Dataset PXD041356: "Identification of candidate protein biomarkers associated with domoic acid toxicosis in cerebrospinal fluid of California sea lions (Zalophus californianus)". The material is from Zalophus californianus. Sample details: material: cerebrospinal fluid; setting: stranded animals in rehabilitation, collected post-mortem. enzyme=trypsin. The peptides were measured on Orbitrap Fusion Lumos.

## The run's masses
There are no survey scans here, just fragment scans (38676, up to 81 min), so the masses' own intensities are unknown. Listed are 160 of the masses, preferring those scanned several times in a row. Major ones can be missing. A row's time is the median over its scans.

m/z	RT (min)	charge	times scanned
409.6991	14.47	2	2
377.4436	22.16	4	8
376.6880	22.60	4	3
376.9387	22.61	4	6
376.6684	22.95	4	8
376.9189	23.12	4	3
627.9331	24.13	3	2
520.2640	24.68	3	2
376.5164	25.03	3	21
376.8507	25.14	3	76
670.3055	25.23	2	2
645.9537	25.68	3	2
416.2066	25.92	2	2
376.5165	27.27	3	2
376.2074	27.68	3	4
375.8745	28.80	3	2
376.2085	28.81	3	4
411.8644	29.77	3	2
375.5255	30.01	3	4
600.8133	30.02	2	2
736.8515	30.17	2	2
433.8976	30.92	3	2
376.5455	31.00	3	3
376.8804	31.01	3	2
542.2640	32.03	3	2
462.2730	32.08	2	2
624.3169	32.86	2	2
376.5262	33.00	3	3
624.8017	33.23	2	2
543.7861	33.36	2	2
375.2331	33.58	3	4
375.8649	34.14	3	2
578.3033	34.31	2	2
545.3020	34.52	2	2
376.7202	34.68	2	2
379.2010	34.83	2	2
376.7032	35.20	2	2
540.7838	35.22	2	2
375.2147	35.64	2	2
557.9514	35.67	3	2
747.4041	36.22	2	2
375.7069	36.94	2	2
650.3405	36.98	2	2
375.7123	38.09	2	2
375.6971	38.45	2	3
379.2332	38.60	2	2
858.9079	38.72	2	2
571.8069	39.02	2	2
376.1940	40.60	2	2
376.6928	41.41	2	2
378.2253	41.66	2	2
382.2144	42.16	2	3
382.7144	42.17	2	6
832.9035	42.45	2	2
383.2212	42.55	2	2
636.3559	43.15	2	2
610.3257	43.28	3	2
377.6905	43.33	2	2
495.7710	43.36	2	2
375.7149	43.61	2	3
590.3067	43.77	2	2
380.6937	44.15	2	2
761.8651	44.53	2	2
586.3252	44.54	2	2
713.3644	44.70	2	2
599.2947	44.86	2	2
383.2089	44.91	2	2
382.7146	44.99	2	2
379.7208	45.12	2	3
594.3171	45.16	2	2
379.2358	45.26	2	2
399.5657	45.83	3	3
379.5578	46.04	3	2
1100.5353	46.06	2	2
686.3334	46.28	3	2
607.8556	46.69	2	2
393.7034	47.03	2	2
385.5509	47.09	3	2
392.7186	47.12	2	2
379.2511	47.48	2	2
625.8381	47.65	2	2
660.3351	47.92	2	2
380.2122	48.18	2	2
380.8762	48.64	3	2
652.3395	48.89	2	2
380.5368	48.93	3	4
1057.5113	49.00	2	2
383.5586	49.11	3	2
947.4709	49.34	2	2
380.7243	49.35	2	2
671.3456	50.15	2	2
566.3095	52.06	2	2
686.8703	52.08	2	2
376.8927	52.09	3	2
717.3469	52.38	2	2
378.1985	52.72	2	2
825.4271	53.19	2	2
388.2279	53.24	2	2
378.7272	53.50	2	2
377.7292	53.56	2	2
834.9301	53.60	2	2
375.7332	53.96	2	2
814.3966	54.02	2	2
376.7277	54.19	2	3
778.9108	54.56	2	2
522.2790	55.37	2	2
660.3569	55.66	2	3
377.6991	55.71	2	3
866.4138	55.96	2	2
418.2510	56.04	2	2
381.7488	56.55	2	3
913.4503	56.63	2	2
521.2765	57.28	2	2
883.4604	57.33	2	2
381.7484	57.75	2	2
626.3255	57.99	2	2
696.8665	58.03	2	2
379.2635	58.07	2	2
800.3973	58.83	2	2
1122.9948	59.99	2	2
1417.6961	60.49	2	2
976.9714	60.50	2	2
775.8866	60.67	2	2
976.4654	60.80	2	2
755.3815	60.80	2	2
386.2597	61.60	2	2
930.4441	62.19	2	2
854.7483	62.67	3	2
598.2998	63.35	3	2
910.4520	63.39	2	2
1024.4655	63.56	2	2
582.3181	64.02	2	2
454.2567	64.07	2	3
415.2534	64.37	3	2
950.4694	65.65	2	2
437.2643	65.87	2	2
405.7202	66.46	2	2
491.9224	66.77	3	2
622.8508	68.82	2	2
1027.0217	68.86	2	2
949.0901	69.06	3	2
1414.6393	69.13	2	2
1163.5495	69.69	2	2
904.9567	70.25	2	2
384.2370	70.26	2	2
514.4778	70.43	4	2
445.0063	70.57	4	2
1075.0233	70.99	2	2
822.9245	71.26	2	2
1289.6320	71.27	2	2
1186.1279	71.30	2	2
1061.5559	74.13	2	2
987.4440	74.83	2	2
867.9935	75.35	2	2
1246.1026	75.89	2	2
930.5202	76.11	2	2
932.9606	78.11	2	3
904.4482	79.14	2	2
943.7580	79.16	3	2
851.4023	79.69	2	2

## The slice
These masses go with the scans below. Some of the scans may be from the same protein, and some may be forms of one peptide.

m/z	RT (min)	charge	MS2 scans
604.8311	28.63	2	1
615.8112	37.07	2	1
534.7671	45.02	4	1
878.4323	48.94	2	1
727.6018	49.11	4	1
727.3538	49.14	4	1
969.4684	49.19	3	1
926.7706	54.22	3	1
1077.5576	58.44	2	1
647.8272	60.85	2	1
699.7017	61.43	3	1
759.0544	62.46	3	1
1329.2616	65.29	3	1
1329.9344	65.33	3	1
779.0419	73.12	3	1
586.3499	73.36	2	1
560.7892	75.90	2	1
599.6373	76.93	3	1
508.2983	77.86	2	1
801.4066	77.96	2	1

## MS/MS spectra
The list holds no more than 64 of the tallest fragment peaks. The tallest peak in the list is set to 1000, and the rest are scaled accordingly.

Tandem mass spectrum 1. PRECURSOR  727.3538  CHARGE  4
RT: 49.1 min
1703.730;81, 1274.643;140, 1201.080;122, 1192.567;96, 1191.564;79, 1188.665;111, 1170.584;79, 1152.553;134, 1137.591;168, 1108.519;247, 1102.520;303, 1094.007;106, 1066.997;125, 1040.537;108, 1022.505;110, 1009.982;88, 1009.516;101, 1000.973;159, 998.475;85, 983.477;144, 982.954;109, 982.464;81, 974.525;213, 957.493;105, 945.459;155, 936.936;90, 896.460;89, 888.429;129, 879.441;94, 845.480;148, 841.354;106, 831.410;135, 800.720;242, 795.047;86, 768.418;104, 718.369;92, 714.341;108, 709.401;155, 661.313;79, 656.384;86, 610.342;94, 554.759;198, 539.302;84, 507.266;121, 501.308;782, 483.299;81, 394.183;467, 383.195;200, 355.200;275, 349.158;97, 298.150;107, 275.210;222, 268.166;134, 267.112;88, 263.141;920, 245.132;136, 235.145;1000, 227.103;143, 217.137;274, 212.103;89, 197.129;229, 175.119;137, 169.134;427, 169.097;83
What it could be:
1. YVMLPVADQNNC(+57.02)VQHYEGSTVPEKK [99%]
Protein: Haptoglobin (LOC113935937, A0A6J2EZV6)
Assignments:
- 235.145: a2
- 263.141: b2
- 501.308: y4
- 394.183: b3
- 169.134: int PV-CO
- 1102.520: y19++
- 355.200: int PEK
- 800.720: y21+++
- 197.129: int PV
- 275.210: y2
- 974.525: y9
- 383.195: int PVAD
- 1137.591: y10
- 1000.973: y17-NH3++
- 945.459: y16++
- 845.480: y8
- 227.103: int PE
- 1274.643: y11
- 245.132: b2-H2O
- 831.410: y14++
- 268.166: int PVA
- 888.429: y15++
- 1066.997: y18++
- 507.266: b4
- 1094.007: y19-NH3++
- 957.493: y9-NH3
- 936.936: y16-NH3++
- 483.299: y4-H2O
- 1191.564: y21-H2O++

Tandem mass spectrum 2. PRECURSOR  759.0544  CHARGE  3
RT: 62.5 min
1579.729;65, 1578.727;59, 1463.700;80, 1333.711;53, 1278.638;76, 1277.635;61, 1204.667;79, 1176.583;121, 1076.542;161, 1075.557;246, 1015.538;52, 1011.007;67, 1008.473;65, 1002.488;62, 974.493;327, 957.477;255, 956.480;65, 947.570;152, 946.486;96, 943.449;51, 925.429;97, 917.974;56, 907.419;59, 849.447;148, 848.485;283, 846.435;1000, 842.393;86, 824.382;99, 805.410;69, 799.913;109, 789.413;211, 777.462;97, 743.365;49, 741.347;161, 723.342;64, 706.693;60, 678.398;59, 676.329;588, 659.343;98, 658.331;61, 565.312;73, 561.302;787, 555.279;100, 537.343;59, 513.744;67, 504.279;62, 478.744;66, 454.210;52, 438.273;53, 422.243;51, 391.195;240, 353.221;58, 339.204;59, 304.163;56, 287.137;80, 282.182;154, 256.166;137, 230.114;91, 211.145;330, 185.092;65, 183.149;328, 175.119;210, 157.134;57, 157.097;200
What it could be: unknown

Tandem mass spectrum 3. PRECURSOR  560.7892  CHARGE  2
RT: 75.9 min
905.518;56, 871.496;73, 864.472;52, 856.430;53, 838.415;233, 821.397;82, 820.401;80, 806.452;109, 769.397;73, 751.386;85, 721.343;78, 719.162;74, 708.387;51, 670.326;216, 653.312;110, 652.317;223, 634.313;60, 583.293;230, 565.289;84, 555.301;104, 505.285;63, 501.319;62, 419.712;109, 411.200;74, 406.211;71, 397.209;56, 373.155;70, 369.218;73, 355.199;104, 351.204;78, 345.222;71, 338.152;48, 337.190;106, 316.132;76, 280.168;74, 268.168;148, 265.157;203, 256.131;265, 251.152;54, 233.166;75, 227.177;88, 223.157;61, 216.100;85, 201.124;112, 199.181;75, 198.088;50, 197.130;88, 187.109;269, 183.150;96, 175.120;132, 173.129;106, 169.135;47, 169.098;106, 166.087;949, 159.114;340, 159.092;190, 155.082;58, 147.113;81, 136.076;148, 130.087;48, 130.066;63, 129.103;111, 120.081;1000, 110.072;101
What it could be:
1. WEGPLSVSVF [99%]
Protein: Beta-1,4-glucuronyltransferase 1 (B4GAT1, A0A6J2C2F7)
Assignments:
- 120.081: Imm-F
- 166.087: y1
- 159.114: int SV-CO
- 187.109: int SV
- 838.415: b8-H2O
- 583.293: b5
- 652.317: b6-H2O
- 670.326: b6
- 265.157: y2
- 159.092: Imm-W
- 268.168: int GPL
- 201.124: int LS
- 169.098: int SV-H2O
- 173.129: int LS-CO
- 555.301: a5
- 355.199: int GPLS
- 751.386: b7-H2O
- 316.132: b2
- 769.397: b7
- 373.155: b3
- 155.082: int GP
- 856.430: b8

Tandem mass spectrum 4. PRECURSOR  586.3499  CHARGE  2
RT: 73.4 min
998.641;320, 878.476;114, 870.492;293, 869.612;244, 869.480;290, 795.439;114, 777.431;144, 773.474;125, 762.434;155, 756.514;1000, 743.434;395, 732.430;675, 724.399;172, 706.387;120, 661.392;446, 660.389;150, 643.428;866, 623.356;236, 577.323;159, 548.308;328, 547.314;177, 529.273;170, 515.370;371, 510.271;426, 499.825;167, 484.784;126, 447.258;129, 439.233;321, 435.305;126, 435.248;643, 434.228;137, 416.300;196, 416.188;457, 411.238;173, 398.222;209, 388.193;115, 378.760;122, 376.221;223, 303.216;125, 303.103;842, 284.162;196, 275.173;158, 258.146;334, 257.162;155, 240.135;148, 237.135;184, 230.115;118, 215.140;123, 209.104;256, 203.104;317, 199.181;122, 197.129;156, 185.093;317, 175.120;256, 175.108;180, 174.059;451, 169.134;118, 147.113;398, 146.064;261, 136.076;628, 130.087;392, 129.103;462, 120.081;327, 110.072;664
What it could be:
1. (+42.01)-MELLQVLKR [99%]
Protein: NADH dehydrogenase [ubiquinone] 1 alpha subcomplex subunit 12 (NDUFA12, A0A6J2CZP3)
Assignments:
- 756.514: y6
- 643.428: y5
- 303.103: b2
- 416.188: b3
- 174.059: b1
- 515.370: y4
- 998.641: y8
- 869.480: b7
- 146.064: a1
- 175.120: y1
- 416.300: y3
- 529.273: b4
- 499.825: y8++
- 435.305: y7++
- 303.216: y2
- 378.760: y6++
- 388.193: a3
Another precursor seems to contribute: IHFPLATYAPVISAEK/3 at m/z 586.33, with y1 147.113, b3 398.222, y4 434.228, y5 547.314, y7 743.434

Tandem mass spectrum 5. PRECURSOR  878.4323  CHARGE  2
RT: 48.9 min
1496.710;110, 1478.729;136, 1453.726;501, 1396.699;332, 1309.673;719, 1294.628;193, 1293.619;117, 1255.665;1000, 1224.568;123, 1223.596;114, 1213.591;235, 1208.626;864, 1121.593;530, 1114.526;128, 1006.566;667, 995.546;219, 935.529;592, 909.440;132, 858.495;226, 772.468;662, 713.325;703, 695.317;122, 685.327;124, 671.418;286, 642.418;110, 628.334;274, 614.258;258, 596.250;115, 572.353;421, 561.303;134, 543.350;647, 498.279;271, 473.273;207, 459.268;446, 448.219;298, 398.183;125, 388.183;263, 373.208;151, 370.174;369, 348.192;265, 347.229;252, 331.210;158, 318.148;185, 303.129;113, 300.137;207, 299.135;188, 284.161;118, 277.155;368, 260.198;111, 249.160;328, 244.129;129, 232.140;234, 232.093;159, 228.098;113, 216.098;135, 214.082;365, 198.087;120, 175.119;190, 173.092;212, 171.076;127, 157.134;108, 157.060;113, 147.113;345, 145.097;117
What it could be:
1. SSGAGSTSDAYTVIQVGR [99%]
Protein: Rab11 family-interacting protein 5 (RAB11FIP5, A0A6J2FDT4)
Assignments:
- 1208.626: y11
- 1309.673: y12
- 1006.566: y9
- 772.468: y7
- 935.529: y8
- 1121.593: y10
- 1453.726: y14
- 459.268: y4
- 572.353: y5
- 214.082: b3-H2O
- 1396.699: y13
- 671.418: y6
- 232.140: y2
- 175.119: y1
- 232.093: b3
- 331.210: y3
- 216.098: int SGA
- 561.303: y10++
- 198.087: int SGA-H2O
- 303.129: b4
- 157.060: b2-H2O
Another precursor seems to contribute: TAASGIPYHSEVPVSLK/2 at m/z 878.47, with y1 147.113, b2 173.092, b3 244.129, y2 260.198, y3 347.229, b5 388.183, y5 543.350, y6 642.418, y8 858.495, y9 995.546, b12 1213.591, y11 1255.665

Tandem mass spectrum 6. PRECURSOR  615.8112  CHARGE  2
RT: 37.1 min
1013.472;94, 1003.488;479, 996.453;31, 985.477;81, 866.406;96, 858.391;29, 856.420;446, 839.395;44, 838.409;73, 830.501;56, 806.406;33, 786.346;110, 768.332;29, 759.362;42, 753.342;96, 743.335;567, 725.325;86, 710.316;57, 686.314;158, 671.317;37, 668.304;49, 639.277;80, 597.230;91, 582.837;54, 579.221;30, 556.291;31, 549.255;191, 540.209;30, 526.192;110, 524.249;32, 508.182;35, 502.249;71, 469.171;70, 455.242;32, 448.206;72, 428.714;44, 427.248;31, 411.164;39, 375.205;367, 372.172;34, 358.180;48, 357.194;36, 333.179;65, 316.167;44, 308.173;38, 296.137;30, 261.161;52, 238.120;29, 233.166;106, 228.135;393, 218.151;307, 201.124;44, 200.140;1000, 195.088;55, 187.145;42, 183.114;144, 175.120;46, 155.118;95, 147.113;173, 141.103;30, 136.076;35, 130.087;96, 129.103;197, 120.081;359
What it could be:
1. NLFLGHTDDAK [99%]
Protein: Haptoglobin (LOC113935937, A0A6J2EZV6)
Assignments:
- 200.140: a2
- 743.335: y7
- 1003.488: y9
- 856.420: y8
- 228.135: b2
- 375.205: b3
- 120.081: Imm-F
- 218.151: y2
- 129.103: y1-H2O
- 549.255: y5
- 147.113: y1
- 686.314: y6
- 233.166: int LF-CO
- 130.087: y1-NH3
- 1013.472: b9
- 725.325: y7-H2O
- 985.477: y9-H2O
- 838.409: y8-H2O
- 448.206: y4
- 502.249: y9++
- 469.171: int HTDD
- 333.179: y3
- 195.088: int GH
- 261.161: int LF
- 668.304: y6-H2O
- 358.180: b3-NH3
- 839.395: y8-NH3
- 428.714: y8++
- 201.124: y2-NH3
- 411.164: int GHTD
- 308.173: int LGH
- 357.194: b3-H2O
- 372.172: y7++
- 455.242: int FLGH
- 996.453: b9-NH3
- 296.137: int GHT

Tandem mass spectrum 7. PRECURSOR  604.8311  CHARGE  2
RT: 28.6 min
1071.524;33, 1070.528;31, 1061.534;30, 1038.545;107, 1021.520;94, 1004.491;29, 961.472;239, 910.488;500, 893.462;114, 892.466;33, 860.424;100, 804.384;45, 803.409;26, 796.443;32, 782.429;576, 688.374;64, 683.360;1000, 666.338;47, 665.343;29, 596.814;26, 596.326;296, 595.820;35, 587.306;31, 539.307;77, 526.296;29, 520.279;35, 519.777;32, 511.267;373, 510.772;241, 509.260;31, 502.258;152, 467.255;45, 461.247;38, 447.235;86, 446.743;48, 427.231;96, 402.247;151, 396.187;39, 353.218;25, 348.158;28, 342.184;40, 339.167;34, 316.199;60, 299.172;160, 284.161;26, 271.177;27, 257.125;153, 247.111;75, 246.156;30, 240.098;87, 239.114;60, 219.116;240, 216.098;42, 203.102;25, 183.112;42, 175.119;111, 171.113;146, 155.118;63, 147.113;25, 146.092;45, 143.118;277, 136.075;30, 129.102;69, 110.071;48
What it could be:
1. GLQQVSGHGGLR [99%]
Protein: NADH dehydrogenase [ubiquinone] 1 alpha subcomplex subunit 12 (NDUFA12, A0A6J2CZP3)
Assignments:
- 683.360: y7
- 782.429: y8
- 910.488: y9
- 511.267: y10-NH3++
- 596.326: y6
- 143.118: a2
- 510.772: y10-H2O++
- 299.172: b3
- 257.125: int QQ
- 402.247: y4
- 171.113: b2
- 893.462: y9-NH3
- 175.119: y1
- 1038.545: y10
- 427.231: b4
- 1021.520: y10-NH3
- 447.235: y9-NH3++
- 539.307: y5
- 110.071: Imm-H
- 446.743: y9-H2O++
- 666.338: y7-NH3
- 342.184: y7++
- 595.820: parent-H2O++
- 520.279: y10++ isotope
- 519.777: y10++
- 509.260: b11-NH3++
- 526.296: b5
- 665.343: y7-H2O
- 271.177: a3
Another precursor seems to contribute: M(+15.99)VTGDNINTAR/2 at m/z 604.29, with y2 246.156, b2 247.111, b3 348.158, y4 461.247, y6 688.374, y8 860.424, y9 961.472

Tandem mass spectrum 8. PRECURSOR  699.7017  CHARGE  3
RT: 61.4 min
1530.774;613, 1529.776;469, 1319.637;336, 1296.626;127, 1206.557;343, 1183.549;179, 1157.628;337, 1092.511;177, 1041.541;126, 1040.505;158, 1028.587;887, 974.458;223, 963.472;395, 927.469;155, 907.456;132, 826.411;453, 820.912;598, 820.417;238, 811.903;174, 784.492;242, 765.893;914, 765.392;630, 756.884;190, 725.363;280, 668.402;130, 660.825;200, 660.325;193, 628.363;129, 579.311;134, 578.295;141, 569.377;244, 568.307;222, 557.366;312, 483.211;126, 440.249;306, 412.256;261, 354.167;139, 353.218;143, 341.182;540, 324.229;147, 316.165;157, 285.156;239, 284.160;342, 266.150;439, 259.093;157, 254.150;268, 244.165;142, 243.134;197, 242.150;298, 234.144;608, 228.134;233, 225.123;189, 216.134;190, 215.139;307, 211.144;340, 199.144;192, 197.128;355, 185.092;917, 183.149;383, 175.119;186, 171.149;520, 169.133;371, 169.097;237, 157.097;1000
What it could be:
1. SPVGVQPILNEHTFCAGLSK [99%]
Protein: Haptoglobin (LOC113935937, A0A6J2EZV6)
Assignments:
- 157.097: a2
- 185.092: b2
- 765.893: y14++ isotope
- 765.392: y14++
- 1530.774: y14 isotope
- 234.144: y2
- 820.912: y15-NH3++
- 341.182: b4
- 1529.776: y14
- 826.411: y8
- 266.150: b3-H2O
- 963.472: y9
- 183.149: int PI-CO
- 169.133: int PV-CO
- 197.128: int PV
- 1206.557: y11
- 284.160: b3
- 211.144: int PI
- 1319.637: y12
- 440.249: b5
- 242.150: int AGL
- 725.363: y7
- 254.150: int PVG
- 412.256: a5
- 285.156: int GVQ
- 820.417: y15-H2O++
- 228.134: int VQ
- 568.307: b6
- 660.825: y12++ isotope
- 660.325: y12++
- 216.134: y2-H2O
- 756.884: y14-NH3++
- 1092.511: y10
- 811.903: b15++
- 324.229: int PIL
- 353.218: int PVGV
- 578.295: y6

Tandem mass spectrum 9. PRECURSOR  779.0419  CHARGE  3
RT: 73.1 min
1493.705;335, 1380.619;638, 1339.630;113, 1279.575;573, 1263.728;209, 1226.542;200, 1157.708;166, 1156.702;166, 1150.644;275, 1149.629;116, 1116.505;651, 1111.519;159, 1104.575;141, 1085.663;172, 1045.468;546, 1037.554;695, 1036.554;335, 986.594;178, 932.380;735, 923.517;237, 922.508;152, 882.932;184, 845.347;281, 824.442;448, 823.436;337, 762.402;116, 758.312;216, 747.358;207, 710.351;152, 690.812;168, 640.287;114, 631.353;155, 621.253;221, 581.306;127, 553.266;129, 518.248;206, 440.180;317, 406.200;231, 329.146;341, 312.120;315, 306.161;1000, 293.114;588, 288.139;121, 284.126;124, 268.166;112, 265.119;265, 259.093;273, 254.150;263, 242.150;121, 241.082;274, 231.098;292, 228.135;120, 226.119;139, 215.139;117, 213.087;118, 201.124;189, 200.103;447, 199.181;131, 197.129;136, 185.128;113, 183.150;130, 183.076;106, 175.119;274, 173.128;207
What it could be:
1. EEAQLATVLTYALSSHCPDMR [99%]
Protein: Beta-1,4-glucuronyltransferase 1 (B4GAT1, A0A6J2C2F7)
Assignments:
- 306.161: y2
- 932.380: y8
- 1116.505: y10
- 1380.619: y12
- 1279.575: y11
- 1045.468: y9
- 200.103: int AQ
- 329.146: int EAQ
- 1493.705: y13
- 440.180: b4-H2O
- 312.120: b3-H2O
- 231.098: a2
- 845.347: y7
- 175.119: y1
- 241.082: b2-H2O
- 259.093: b2
- 265.119: int TY
- 621.253: y5
- 758.312: y6
- 173.128: int TV-CO
- 747.358: y13++
- 518.248: y4
- 201.124: int TV
- 882.932: y16++
- 690.812: y12++
- 197.129: int LT-H2O
- 553.266: b5-H2O
- 242.150: int QL
- 213.087: int PD
- 215.139: int LT
- 640.287: y11++
- 185.128: int LA

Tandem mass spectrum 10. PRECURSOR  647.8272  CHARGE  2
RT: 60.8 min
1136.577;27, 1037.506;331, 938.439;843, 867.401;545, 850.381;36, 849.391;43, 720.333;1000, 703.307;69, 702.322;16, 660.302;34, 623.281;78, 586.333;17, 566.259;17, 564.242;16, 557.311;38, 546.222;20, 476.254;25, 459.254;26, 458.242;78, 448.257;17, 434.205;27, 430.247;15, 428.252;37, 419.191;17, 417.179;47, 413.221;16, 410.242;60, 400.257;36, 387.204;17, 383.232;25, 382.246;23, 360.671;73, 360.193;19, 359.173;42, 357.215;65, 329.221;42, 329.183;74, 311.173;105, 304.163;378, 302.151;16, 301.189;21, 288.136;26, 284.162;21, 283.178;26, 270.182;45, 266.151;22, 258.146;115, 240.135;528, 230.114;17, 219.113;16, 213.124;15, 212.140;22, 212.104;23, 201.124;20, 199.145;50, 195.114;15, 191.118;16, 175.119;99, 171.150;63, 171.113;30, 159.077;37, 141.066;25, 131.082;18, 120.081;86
What it could be:
1. GTVVAFPGFDER [99%]
Protein: Annexin (ANXA5, A0A6J2DHR6)
Assignments:
- 720.333: y6
- 938.439: y8
- 867.401: y7
- 240.135: b3-H2O
- 304.163: y2
- 1037.506: y9
- 258.146: b3
- 175.119: y1
- 120.081: Imm-F
- 623.281: y5
- 360.671: y6++
- 703.307: y6-NH3
- 357.215: b4
- 171.150: int VV-CO
- 410.242: b5-H2O
- 199.145: int VV
- 417.179: int PGFD
- 270.182: int VVA
- 849.391: y7-H2O
- 329.221: a4
- 557.311: b6-H2O
- 159.077: b2
- 428.252: b5
- 400.257: a5
- 850.381: y7-NH3
- 171.113: int VA
- 1136.577: y10
- 434.205: y7++
- 141.066: b2-H2O
- 201.124: int TV
- 546.222: int PGFDE
- 131.082: a2
- 419.191: y3
- 566.259: y4
- 191.118: int AF-CO
- 302.151: int FPG
- 219.113: int AF
- 702.322: y6-H2O

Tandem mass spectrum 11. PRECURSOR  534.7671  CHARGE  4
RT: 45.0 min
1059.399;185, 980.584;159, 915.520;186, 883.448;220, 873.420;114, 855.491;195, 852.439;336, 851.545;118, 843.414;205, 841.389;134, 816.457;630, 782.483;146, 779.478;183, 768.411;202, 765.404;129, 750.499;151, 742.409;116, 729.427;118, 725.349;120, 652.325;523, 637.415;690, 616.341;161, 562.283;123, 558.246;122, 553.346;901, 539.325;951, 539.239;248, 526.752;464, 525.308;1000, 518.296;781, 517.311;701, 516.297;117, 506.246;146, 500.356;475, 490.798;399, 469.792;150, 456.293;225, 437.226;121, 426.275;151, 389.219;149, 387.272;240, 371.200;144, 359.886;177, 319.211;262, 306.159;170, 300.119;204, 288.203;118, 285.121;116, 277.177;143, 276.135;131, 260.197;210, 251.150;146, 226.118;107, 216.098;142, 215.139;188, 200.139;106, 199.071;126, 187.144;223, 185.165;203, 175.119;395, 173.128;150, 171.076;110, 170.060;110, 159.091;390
What it could be:
1. WLHC(+57.02)MTDDPPTTKPPIAR [90%]
Protein: NADH dehydrogenase [ubiquinone] 1 alpha subcomplex subunit 12 (NDUFA12, A0A6J2CZP3)
Assignments:
- 539.325: y10++
- 553.346: y5
- 490.798: y9++
- 175.119: y1
- 159.091: Imm-W
- 456.293: y4
- 1059.399: b8
- 359.886: y10+++
- 980.584: y9
- 782.483: y7
- 277.177: y5++
- 437.226: b3

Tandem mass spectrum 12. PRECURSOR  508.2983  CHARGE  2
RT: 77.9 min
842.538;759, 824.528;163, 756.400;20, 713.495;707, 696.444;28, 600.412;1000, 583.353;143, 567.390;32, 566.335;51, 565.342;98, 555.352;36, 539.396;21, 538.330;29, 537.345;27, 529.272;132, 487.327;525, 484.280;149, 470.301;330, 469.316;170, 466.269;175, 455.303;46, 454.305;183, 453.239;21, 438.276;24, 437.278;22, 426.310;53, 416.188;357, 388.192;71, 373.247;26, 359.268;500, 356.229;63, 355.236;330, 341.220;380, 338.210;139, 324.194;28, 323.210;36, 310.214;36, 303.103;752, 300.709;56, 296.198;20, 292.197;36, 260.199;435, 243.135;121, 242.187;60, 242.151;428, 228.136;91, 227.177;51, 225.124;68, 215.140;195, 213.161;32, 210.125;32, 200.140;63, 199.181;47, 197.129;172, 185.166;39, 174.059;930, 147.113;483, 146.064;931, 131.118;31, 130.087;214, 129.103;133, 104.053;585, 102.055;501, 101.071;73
Against scan 4, this peptide measures about 156.10 Da lighter. Recurring here: scan 4's b1, b2, b3 and b4. Shifted by that mass: that scan's y2 to 147.113 (y1 here), y3 to 260.199 (y2 here), y4 to 359.268 (y3 here), y5 to 487.327 (y4 here), y6 to 600.412 (y5 here).
What it could be:
1. (+42.01)-MELLQVLK [99%]
Protein: NADH dehydrogenase [ubiquinone] 1 alpha subcomplex subunit 12 (NDUFA12, A0A6J2CZP3)
Assignments:
- 600.412: y5
- 146.064: a1
- 174.059: b1
- 842.538: y7
- 303.103: b2
- 713.495: y6
- 104.053: Imm-M
- 487.327: y4
- 102.055: Imm-E
- 359.268: y3
- 147.113: y1
- 260.199: y2
- 242.151: int LQ
- 341.220: int LQV
- 416.188: b3
- 355.236: int LLQ
- 470.301: y4-NH3
- 130.087: y1-NH3
- 215.140: int EL-CO
- 454.305: int LLQV
- 469.316: y4-H2O
- 824.528: y7-H2O
- 484.280: int ELLQ
- 129.103: y1-H2O
- 529.272: b4
- 243.135: int EL
- 228.136: int QV
- 101.071: Imm-Q
- 388.192: a3
- 225.124: int EL-H2O
- 200.140: int QV-CO
- 242.187: y2-H2O
- 300.709: y5++
- 227.177: int LL
- 199.181: int LL-CO
- 185.166: int VL-CO
- 292.197: y5-NH3++
- 213.161: int VL
- 756.400: b6

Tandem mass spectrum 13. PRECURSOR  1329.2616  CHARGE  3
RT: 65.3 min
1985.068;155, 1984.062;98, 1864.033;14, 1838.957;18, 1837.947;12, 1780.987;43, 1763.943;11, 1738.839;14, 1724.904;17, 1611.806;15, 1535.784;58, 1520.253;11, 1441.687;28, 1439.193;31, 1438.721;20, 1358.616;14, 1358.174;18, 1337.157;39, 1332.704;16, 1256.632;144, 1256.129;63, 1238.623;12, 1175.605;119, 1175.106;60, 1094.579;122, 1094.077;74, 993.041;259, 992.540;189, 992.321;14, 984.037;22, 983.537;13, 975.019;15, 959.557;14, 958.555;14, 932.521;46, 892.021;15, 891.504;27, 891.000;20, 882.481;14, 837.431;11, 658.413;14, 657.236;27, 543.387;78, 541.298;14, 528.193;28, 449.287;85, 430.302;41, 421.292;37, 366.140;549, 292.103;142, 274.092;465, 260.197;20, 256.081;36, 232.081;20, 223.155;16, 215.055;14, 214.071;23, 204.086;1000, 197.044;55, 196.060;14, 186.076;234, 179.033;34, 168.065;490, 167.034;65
What it could be:
1. VVLHPN(+2204.77)YSNVDIGLIK [90%]
Protein: Haptoglobin (LOC113935937, A0A6J2EZV6)
Assignments:
- 204.086: ox HexNAc
- 366.140: ox HexHexNAc
- 168.065: ox HexNAc-2H2O
- 274.092: ox NeuAc-H2O
- 993.041: Y1++ isotope
- 186.076: ox HexNAc-H2O
- 992.540: Y1++
- 1985.068: Y1 isotope
- 1256.632: Y4++ isotope
- 292.103: ox NeuAc
- 1094.579: Y2++ isotope
- 1175.605: Y3++ isotope
- 1984.062: Y1
- 449.287: b4
- 543.387: y5
- 1094.077: Y2++
- 1256.129: Y4++
- 1175.106: Y3++
- 1780.987: Y0
- 430.302: y4
- 1337.157: Y5++
- 421.292: a4
- 528.193: ox Hex2HexNAc
- 891.504: Y0++ isotope
- 657.236: ox HexHexNAcNeuAc
- 260.197: y2
- 891.000: Y0++
- 1332.704: y12
- 959.557: y9 isotope
- 958.555: y9
- 658.413: y6
- 1238.623: b11

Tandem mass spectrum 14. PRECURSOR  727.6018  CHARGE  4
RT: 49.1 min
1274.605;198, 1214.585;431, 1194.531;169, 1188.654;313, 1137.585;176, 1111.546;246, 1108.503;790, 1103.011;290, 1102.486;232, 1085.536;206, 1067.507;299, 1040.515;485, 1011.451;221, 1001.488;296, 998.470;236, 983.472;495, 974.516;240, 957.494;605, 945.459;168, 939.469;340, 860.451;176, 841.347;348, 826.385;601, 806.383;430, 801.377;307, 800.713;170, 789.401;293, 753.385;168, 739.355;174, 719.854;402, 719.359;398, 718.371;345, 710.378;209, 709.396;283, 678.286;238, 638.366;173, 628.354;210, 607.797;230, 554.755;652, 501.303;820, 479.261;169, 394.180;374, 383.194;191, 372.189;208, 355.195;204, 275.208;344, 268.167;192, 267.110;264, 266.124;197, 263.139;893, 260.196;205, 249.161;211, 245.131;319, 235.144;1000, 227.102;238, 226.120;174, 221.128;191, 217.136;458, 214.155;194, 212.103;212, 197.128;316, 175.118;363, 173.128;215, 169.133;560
What it could be:
1. YVMLPVADQNNC(+57.02)VQHYEGSTVPEKK selected as M+1 [55%]
2. YVMLPVADQN(+0.98)NC(+57.02)VQHYEGSTVPEKK [10%]
3. YVMLPVADQNN(+0.98)C(+57.02)VQHYEGSTVPEKK [10%]
4. YVMLPVADQ(+0.98)NNC(+57.02)VQHYEGSTVPEKK [5%]
A deamidated peptide is hard to tell from a heavier isotope of the unmodified one.
Protein: Haptoglobin (LOC113935937, A0A6J2EZV6)
Assignments, taking the likeliest candidate:
- 235.144: a2
- 263.139: b2
- 501.303: y4
- 957.494: y9-NH3
- 394.180: b3
- 275.208: y2
- 245.131: b2-H2O
- 974.516: y9
- 268.167: int PVA
- 383.194: int PVAD
- 1137.585: y10
- 800.713: y21+++

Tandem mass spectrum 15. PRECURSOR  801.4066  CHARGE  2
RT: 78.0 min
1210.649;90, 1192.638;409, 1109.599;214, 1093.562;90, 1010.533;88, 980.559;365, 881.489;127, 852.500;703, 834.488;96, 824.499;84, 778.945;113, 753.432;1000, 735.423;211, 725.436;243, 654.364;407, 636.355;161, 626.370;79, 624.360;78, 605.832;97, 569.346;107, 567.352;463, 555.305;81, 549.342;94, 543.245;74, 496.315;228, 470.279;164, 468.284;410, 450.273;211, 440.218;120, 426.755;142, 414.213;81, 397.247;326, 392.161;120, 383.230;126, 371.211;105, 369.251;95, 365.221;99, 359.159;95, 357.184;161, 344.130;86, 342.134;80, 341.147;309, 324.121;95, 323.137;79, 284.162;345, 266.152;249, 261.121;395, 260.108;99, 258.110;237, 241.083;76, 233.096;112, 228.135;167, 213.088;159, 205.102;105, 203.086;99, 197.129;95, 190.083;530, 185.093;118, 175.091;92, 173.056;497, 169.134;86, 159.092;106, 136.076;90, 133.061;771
What it could be:
1. VPSVLAWVQETMAGN [98%]
Protein: Haptoglobin (LOC113935937, A0A6J2EZV6)
Assignments:
- 753.432: b7
- 133.061: y1
- 852.500: b8
- 190.083: y2
- 173.056: y2-NH3
- 567.352: b6
- 468.284: int PSVLA
- 1192.638: b11-H2O
- 654.364: int PSVLAW
- 261.121: y3
- 980.559: b9
- 284.162: b3
- 397.247: int PSVL
- 341.147: int QET-H2O
- 266.152: b3-H2O
- 725.436: a7
- 258.110: int QE
- 496.315: b5
- 1109.599: b10
- 735.423: b7-H2O
- 228.135: int VQ
- 470.279: int VLAW
- 383.230: b4
- 392.161: y4
- 185.093: int PS
- 233.096: int TM
- 159.092: Imm-W
- 205.102: int TM-CO
- 371.211: int LAW
- 260.108: int MAG
- 203.086: int MA
- 365.221: b4-H2O
- 834.488: b8-H2O
- 197.129: b2
- 359.159: int QET
- 549.342: b6-H2O
- 175.091: int MA-CO
- 1210.649: b11
- 169.134: a2
- 414.213: int WVQ

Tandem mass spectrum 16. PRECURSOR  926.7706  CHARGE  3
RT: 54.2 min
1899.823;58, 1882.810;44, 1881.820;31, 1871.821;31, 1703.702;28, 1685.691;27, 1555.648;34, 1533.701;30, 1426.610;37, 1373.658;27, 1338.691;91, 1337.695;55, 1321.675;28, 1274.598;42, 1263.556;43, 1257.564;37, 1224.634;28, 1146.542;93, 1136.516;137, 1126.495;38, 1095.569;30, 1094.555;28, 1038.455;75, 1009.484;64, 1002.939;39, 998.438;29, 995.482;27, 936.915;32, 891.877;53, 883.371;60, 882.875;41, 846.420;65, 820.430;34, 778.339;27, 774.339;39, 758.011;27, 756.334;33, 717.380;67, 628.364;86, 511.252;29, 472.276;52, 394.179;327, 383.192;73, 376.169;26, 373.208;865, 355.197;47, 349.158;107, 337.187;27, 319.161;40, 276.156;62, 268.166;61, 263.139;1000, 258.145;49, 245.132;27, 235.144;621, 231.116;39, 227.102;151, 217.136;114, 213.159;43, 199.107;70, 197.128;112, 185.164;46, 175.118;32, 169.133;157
Against scan 1, this peptide measures about 128.10 Da lighter. Recurring here: scan 1's b2 and b3. Moved by the same mass: scan 1's y4 to 373.208 (y3 here), y8 to 717.380 (y7 here), y9 to 846.420 (y8 here), y10 to 1009.484 (y9 here), y11 to 1146.542 (y10 here).
What it could be:
1. YVMLPVADQNNC(+57.02)VQHYEGSTVPEK [99%]
Protein: Haptoglobin (LOC113935937, A0A6J2EZV6)
Assignments:
- 263.139: b2
- 373.208: y3
- 235.144: a2
- 394.179: b3
- 169.133: int PV-CO
- 227.102: int PE
- 1136.516: y20++
- 197.128: int PV
- 1146.542: y10
- 1038.455: y18++
- 383.192: int PVAD
- 199.107: int PE-CO
- 717.380: y7
- 846.420: y8
- 1009.484: y9
- 276.156: y2
- 268.166: int PVA
- 472.276: y4
- 258.145: y2-H2O
- 355.197: y3-H2O
- 1274.598: y11
- 1002.939: y17++
- 231.116: int VM
- 1257.564: y11-NH3
- 936.915: y16-NH3++
- 1871.821: y16-H2O
- 1533.701: y13
- 511.252: int PVADQ
- 245.132: b2-H2O
- 1373.658: y12
- 376.169: b3-H2O

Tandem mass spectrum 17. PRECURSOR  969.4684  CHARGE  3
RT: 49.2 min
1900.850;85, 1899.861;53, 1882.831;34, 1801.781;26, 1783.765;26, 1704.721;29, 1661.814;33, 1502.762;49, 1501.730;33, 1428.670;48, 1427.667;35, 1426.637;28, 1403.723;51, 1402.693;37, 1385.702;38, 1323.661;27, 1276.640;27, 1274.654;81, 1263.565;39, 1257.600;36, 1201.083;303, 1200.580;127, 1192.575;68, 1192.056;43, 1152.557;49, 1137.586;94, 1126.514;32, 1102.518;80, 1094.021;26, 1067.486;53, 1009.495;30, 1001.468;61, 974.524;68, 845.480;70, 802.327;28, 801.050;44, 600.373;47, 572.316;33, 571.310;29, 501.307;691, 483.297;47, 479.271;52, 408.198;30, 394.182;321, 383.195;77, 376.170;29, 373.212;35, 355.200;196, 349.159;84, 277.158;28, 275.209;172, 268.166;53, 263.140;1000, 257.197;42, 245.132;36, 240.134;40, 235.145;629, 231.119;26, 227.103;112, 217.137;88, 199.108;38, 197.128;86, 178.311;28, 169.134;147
Same neutral mass as scan 1, in a different charge state and at about the same time. The peaks in common include that scan's b3, y2, y4, y8, y9, y10, y11 and y19++.
What it could be:
1. YVMLPVADQNNC(+57.02)VQHYEGSTVPEKK [99%]
Protein: Haptoglobin (LOC113935937, A0A6J2EZV6)
Assignments:
- 263.140: b2
- 501.307: y4
- 235.145: a2
- 394.182: b3
- 1201.083: y21++ isotope
- 355.200: int PEK
- 275.209: y2
- 169.134: int PV-CO
- 1200.580: y21++
- 227.103: int PE
- 1137.586: y10
- 197.128: int PV
- 1274.654: y11
- 1102.518: y19++
- 383.195: int PVAD
- 845.480: y8
- 974.524: y9
- 268.166: int PVA
- 600.373: y5
- 483.297: y4-H2O
- 1192.056: y21-NH3++
- 257.197: y2-H2O
- 199.108: int PE-CO
- 1385.702: y12-NH3
- 1402.693: y12
- 1257.600: y11-NH3
- 245.132: b2-H2O
- 1661.814: y14
- 1009.495: y17++
- 376.170: b3-H2O
- 231.119: int VM
- 1094.021: y19-NH3++

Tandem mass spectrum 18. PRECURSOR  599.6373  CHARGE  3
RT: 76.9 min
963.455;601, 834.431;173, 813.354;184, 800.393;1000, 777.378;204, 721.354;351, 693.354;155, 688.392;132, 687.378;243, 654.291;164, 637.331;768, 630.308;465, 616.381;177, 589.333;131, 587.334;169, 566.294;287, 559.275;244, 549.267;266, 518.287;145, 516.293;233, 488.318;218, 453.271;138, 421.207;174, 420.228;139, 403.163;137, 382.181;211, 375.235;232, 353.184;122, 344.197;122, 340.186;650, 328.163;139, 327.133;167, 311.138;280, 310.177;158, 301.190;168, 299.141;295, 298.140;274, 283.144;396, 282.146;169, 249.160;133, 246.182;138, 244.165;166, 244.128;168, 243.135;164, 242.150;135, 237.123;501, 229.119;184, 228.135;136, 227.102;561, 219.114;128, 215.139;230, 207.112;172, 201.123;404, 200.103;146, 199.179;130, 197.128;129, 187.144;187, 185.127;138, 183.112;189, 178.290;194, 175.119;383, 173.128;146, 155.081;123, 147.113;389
What it could be: none found

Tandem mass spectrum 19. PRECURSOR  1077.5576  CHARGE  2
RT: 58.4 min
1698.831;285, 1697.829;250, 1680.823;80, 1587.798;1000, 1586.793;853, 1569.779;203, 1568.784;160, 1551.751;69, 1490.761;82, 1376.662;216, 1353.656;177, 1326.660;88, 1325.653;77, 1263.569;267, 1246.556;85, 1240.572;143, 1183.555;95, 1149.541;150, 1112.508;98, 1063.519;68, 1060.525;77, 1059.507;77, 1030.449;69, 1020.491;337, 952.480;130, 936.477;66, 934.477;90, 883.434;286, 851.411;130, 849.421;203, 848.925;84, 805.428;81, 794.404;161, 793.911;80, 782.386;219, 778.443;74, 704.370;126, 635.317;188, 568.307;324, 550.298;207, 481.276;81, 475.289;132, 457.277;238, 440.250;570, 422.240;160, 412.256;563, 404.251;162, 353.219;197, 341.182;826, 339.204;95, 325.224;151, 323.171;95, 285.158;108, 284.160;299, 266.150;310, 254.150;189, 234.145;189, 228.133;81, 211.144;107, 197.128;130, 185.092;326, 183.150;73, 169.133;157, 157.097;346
Relative to scan 8, this peptide measures about 57.02 Da heavier. The peaks in common include scan 8's b2, b3, b4, b5, b6 and y2. Shifted by that mass: scan 8's y6 to 635.317, y7 to 782.386, y8 to 883.434, y9 to 1020.491, y10 to 1149.541.
What it could be:
1. SPVGVQPILNEHTFC(+57.02)AGLSK [99%]
Protein: Haptoglobin (LOC113935937, A0A6J2EZV6)
Assignments:
- 1587.798: y14 isotope
- 1586.793: y14
- 341.182: b4
- 440.250: b5
- 412.256: a5
- 157.097: a2
- 1020.491: y9
- 185.092: b2
- 568.307: b6
- 266.150: b3-H2O
- 284.160: b3
- 883.434: y8
- 1698.831: y15-NH3 isotope
- 1263.569: y11
- 1697.829: y15-NH3
- 457.277: y5-H2O
- 782.386: y7
- 1376.662: y12
- 550.298: b6-H2O
- 1569.779: y14-NH3
- 849.421: y15-NH3++
- 353.219: int PVGV
- 254.150: int PVG
- 234.145: y2
- 635.317: y6
- 404.251: y4
- 422.240: b5-H2O
- 1568.784: y14-H2O
- 169.133: int PV-CO
- 1149.541: y10
- 475.289: y5
- 952.480: b18-NH3++
- 197.128: int PV
- 704.370: int PILNEH
- 285.158: int GVQ
- 211.144: int PI
- 339.204: int QPI
- 323.171: b4-H2O
- 1246.556: y11-NH3
- 848.925: y15-H2O++
- 228.133: int VQ
- 481.276: int PVGVQ
- 778.443: b8
- 183.150: int PI-CO

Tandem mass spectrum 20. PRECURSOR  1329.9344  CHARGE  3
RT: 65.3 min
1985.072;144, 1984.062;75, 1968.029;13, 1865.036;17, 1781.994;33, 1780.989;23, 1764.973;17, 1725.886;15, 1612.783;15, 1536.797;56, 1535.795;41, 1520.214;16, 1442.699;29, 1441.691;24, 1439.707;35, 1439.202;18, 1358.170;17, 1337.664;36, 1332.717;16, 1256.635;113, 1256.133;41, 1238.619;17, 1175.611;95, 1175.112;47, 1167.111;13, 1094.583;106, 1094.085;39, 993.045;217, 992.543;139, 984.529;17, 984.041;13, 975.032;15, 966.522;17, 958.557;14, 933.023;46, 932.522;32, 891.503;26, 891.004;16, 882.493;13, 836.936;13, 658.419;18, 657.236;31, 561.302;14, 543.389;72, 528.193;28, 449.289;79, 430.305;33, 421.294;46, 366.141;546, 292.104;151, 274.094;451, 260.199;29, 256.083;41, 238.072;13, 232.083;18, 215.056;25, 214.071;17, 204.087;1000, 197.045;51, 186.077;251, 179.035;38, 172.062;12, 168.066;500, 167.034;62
What it could be:
1. VVLHPN(+2204.77)YSNVDIGLIK selected as M+2 [90%]
Protein: Haptoglobin (LOC113935937, A0A6J2EZV6)
Assignments:
- 204.087: ox HexNAc
- 366.141: ox HexHexNAc
- 168.066: ox HexNAc-2H2O
- 274.094: ox NeuAc-H2O
- 186.077: ox HexNAc-H2O
- 993.045: Y1++ isotope
- 292.104: ox NeuAc
- 1985.072: Y1 isotope
- 992.543: Y1++
- 1256.635: Y4++ isotope
- 1094.583: Y2++ isotope
- 1175.611: Y3++ isotope
- 449.289: b4
- 1984.062: Y1
- 543.389: y5
- 1175.112: Y3++
- 421.294: a4
- 1256.133: Y4++
- 1094.085: Y2++
- 1781.994: Y0 isotope
- 430.305: y4
- 657.236: ox HexHexNAcNeuAc
- 260.199: y2
- 528.193: ox Hex2HexNAc
- 891.503: Y0++ isotope
- 1780.989: Y0
- 658.419: y6
- 1238.619: b11
- 891.004: Y0++
- 1332.717: y12
- 958.557: y9

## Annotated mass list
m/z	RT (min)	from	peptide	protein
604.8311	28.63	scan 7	GLQQVSGHGGLR	NDUFA12
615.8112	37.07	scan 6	NLFLGHTDDAK	Haptoglobin (A0A6J2EZV6)
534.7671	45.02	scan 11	WLHC(+57.02)MTDDPPTTKPPIAR	NDUFA12
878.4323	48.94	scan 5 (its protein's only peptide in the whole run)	SSGAGSTSDAYTVIQVGR	RAB11FIP5 (rests on one peptide)
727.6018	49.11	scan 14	YVMLPVADQNNC(+57.02)VQHYEGSTVPEKK selected as M+1 (uncertain)	Haptoglobin (A0A6J2EZV6)
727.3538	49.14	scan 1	YVMLPVADQNNC(+57.02)VQHYEGSTVPEKK	Haptoglobin (A0A6J2EZV6)
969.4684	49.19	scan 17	YVMLPVADQNNC(+57.02)VQHYEGSTVPEKK	Haptoglobin (A0A6J2EZV6)
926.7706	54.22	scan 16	YVMLPVADQNNC(+57.02)VQHYEGSTVPEK	Haptoglobin (A0A6J2EZV6)
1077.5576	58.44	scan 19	SPVGVQPILNEHTFC(+57.02)AGLSK	Haptoglobin (A0A6J2EZV6)
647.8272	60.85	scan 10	GTVVAFPGFDER	ANXA5
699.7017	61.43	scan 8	SPVGVQPILNEHTFCAGLSK	Haptoglobin (A0A6J2EZV6)
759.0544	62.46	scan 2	unknown	-
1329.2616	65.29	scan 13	VVLHPN(+2204.77)YSNVDIGLIK	Haptoglobin (A0A6J2EZV6)
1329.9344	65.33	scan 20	VVLHPN(+2204.77)YSNVDIGLIK selected as M+2	Haptoglobin (A0A6J2EZV6)
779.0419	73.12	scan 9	EEAQLATVLTYALSSHCPDMR	B4GAT1
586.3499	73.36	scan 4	(+42.01)-MELLQVLKR	NDUFA12
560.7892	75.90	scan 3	WEGPLSVSVF	B4GAT1
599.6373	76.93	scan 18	unknown	-
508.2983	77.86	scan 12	(+42.01)-MELLQVLK	NDUFA12
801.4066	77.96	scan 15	VPSVLAWVQETMAGN	Haptoglobin (A0A6J2EZV6)

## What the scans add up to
- Scans 1, 6, 8, 13, 14, 15, 16, 17, 19 and 20: 6 peptides of Haptoglobin (LOC113935937, A0A6J2EZV6). These scans cover residues 191-201, 224-239, 286-310, 314-333 and 380-394 of its 394 residues.
- Scans 3 and 9: 2 peptides of Beta-1,4-glucuronyltransferase 1 (B4GAT1, A0A6J2C2F7). These scans cover residues 116-125 and 130-150 of its 415 residues.
- Scans 4, 7, 11 and 12: 4 peptides of NADH dehydrogenase [ubiquinone] 1 alpha subcomplex subunit 12 (NDUFA12, A0A6J2CZP3). These scans cover residues 1-21 and 89-106 of its 145 residues.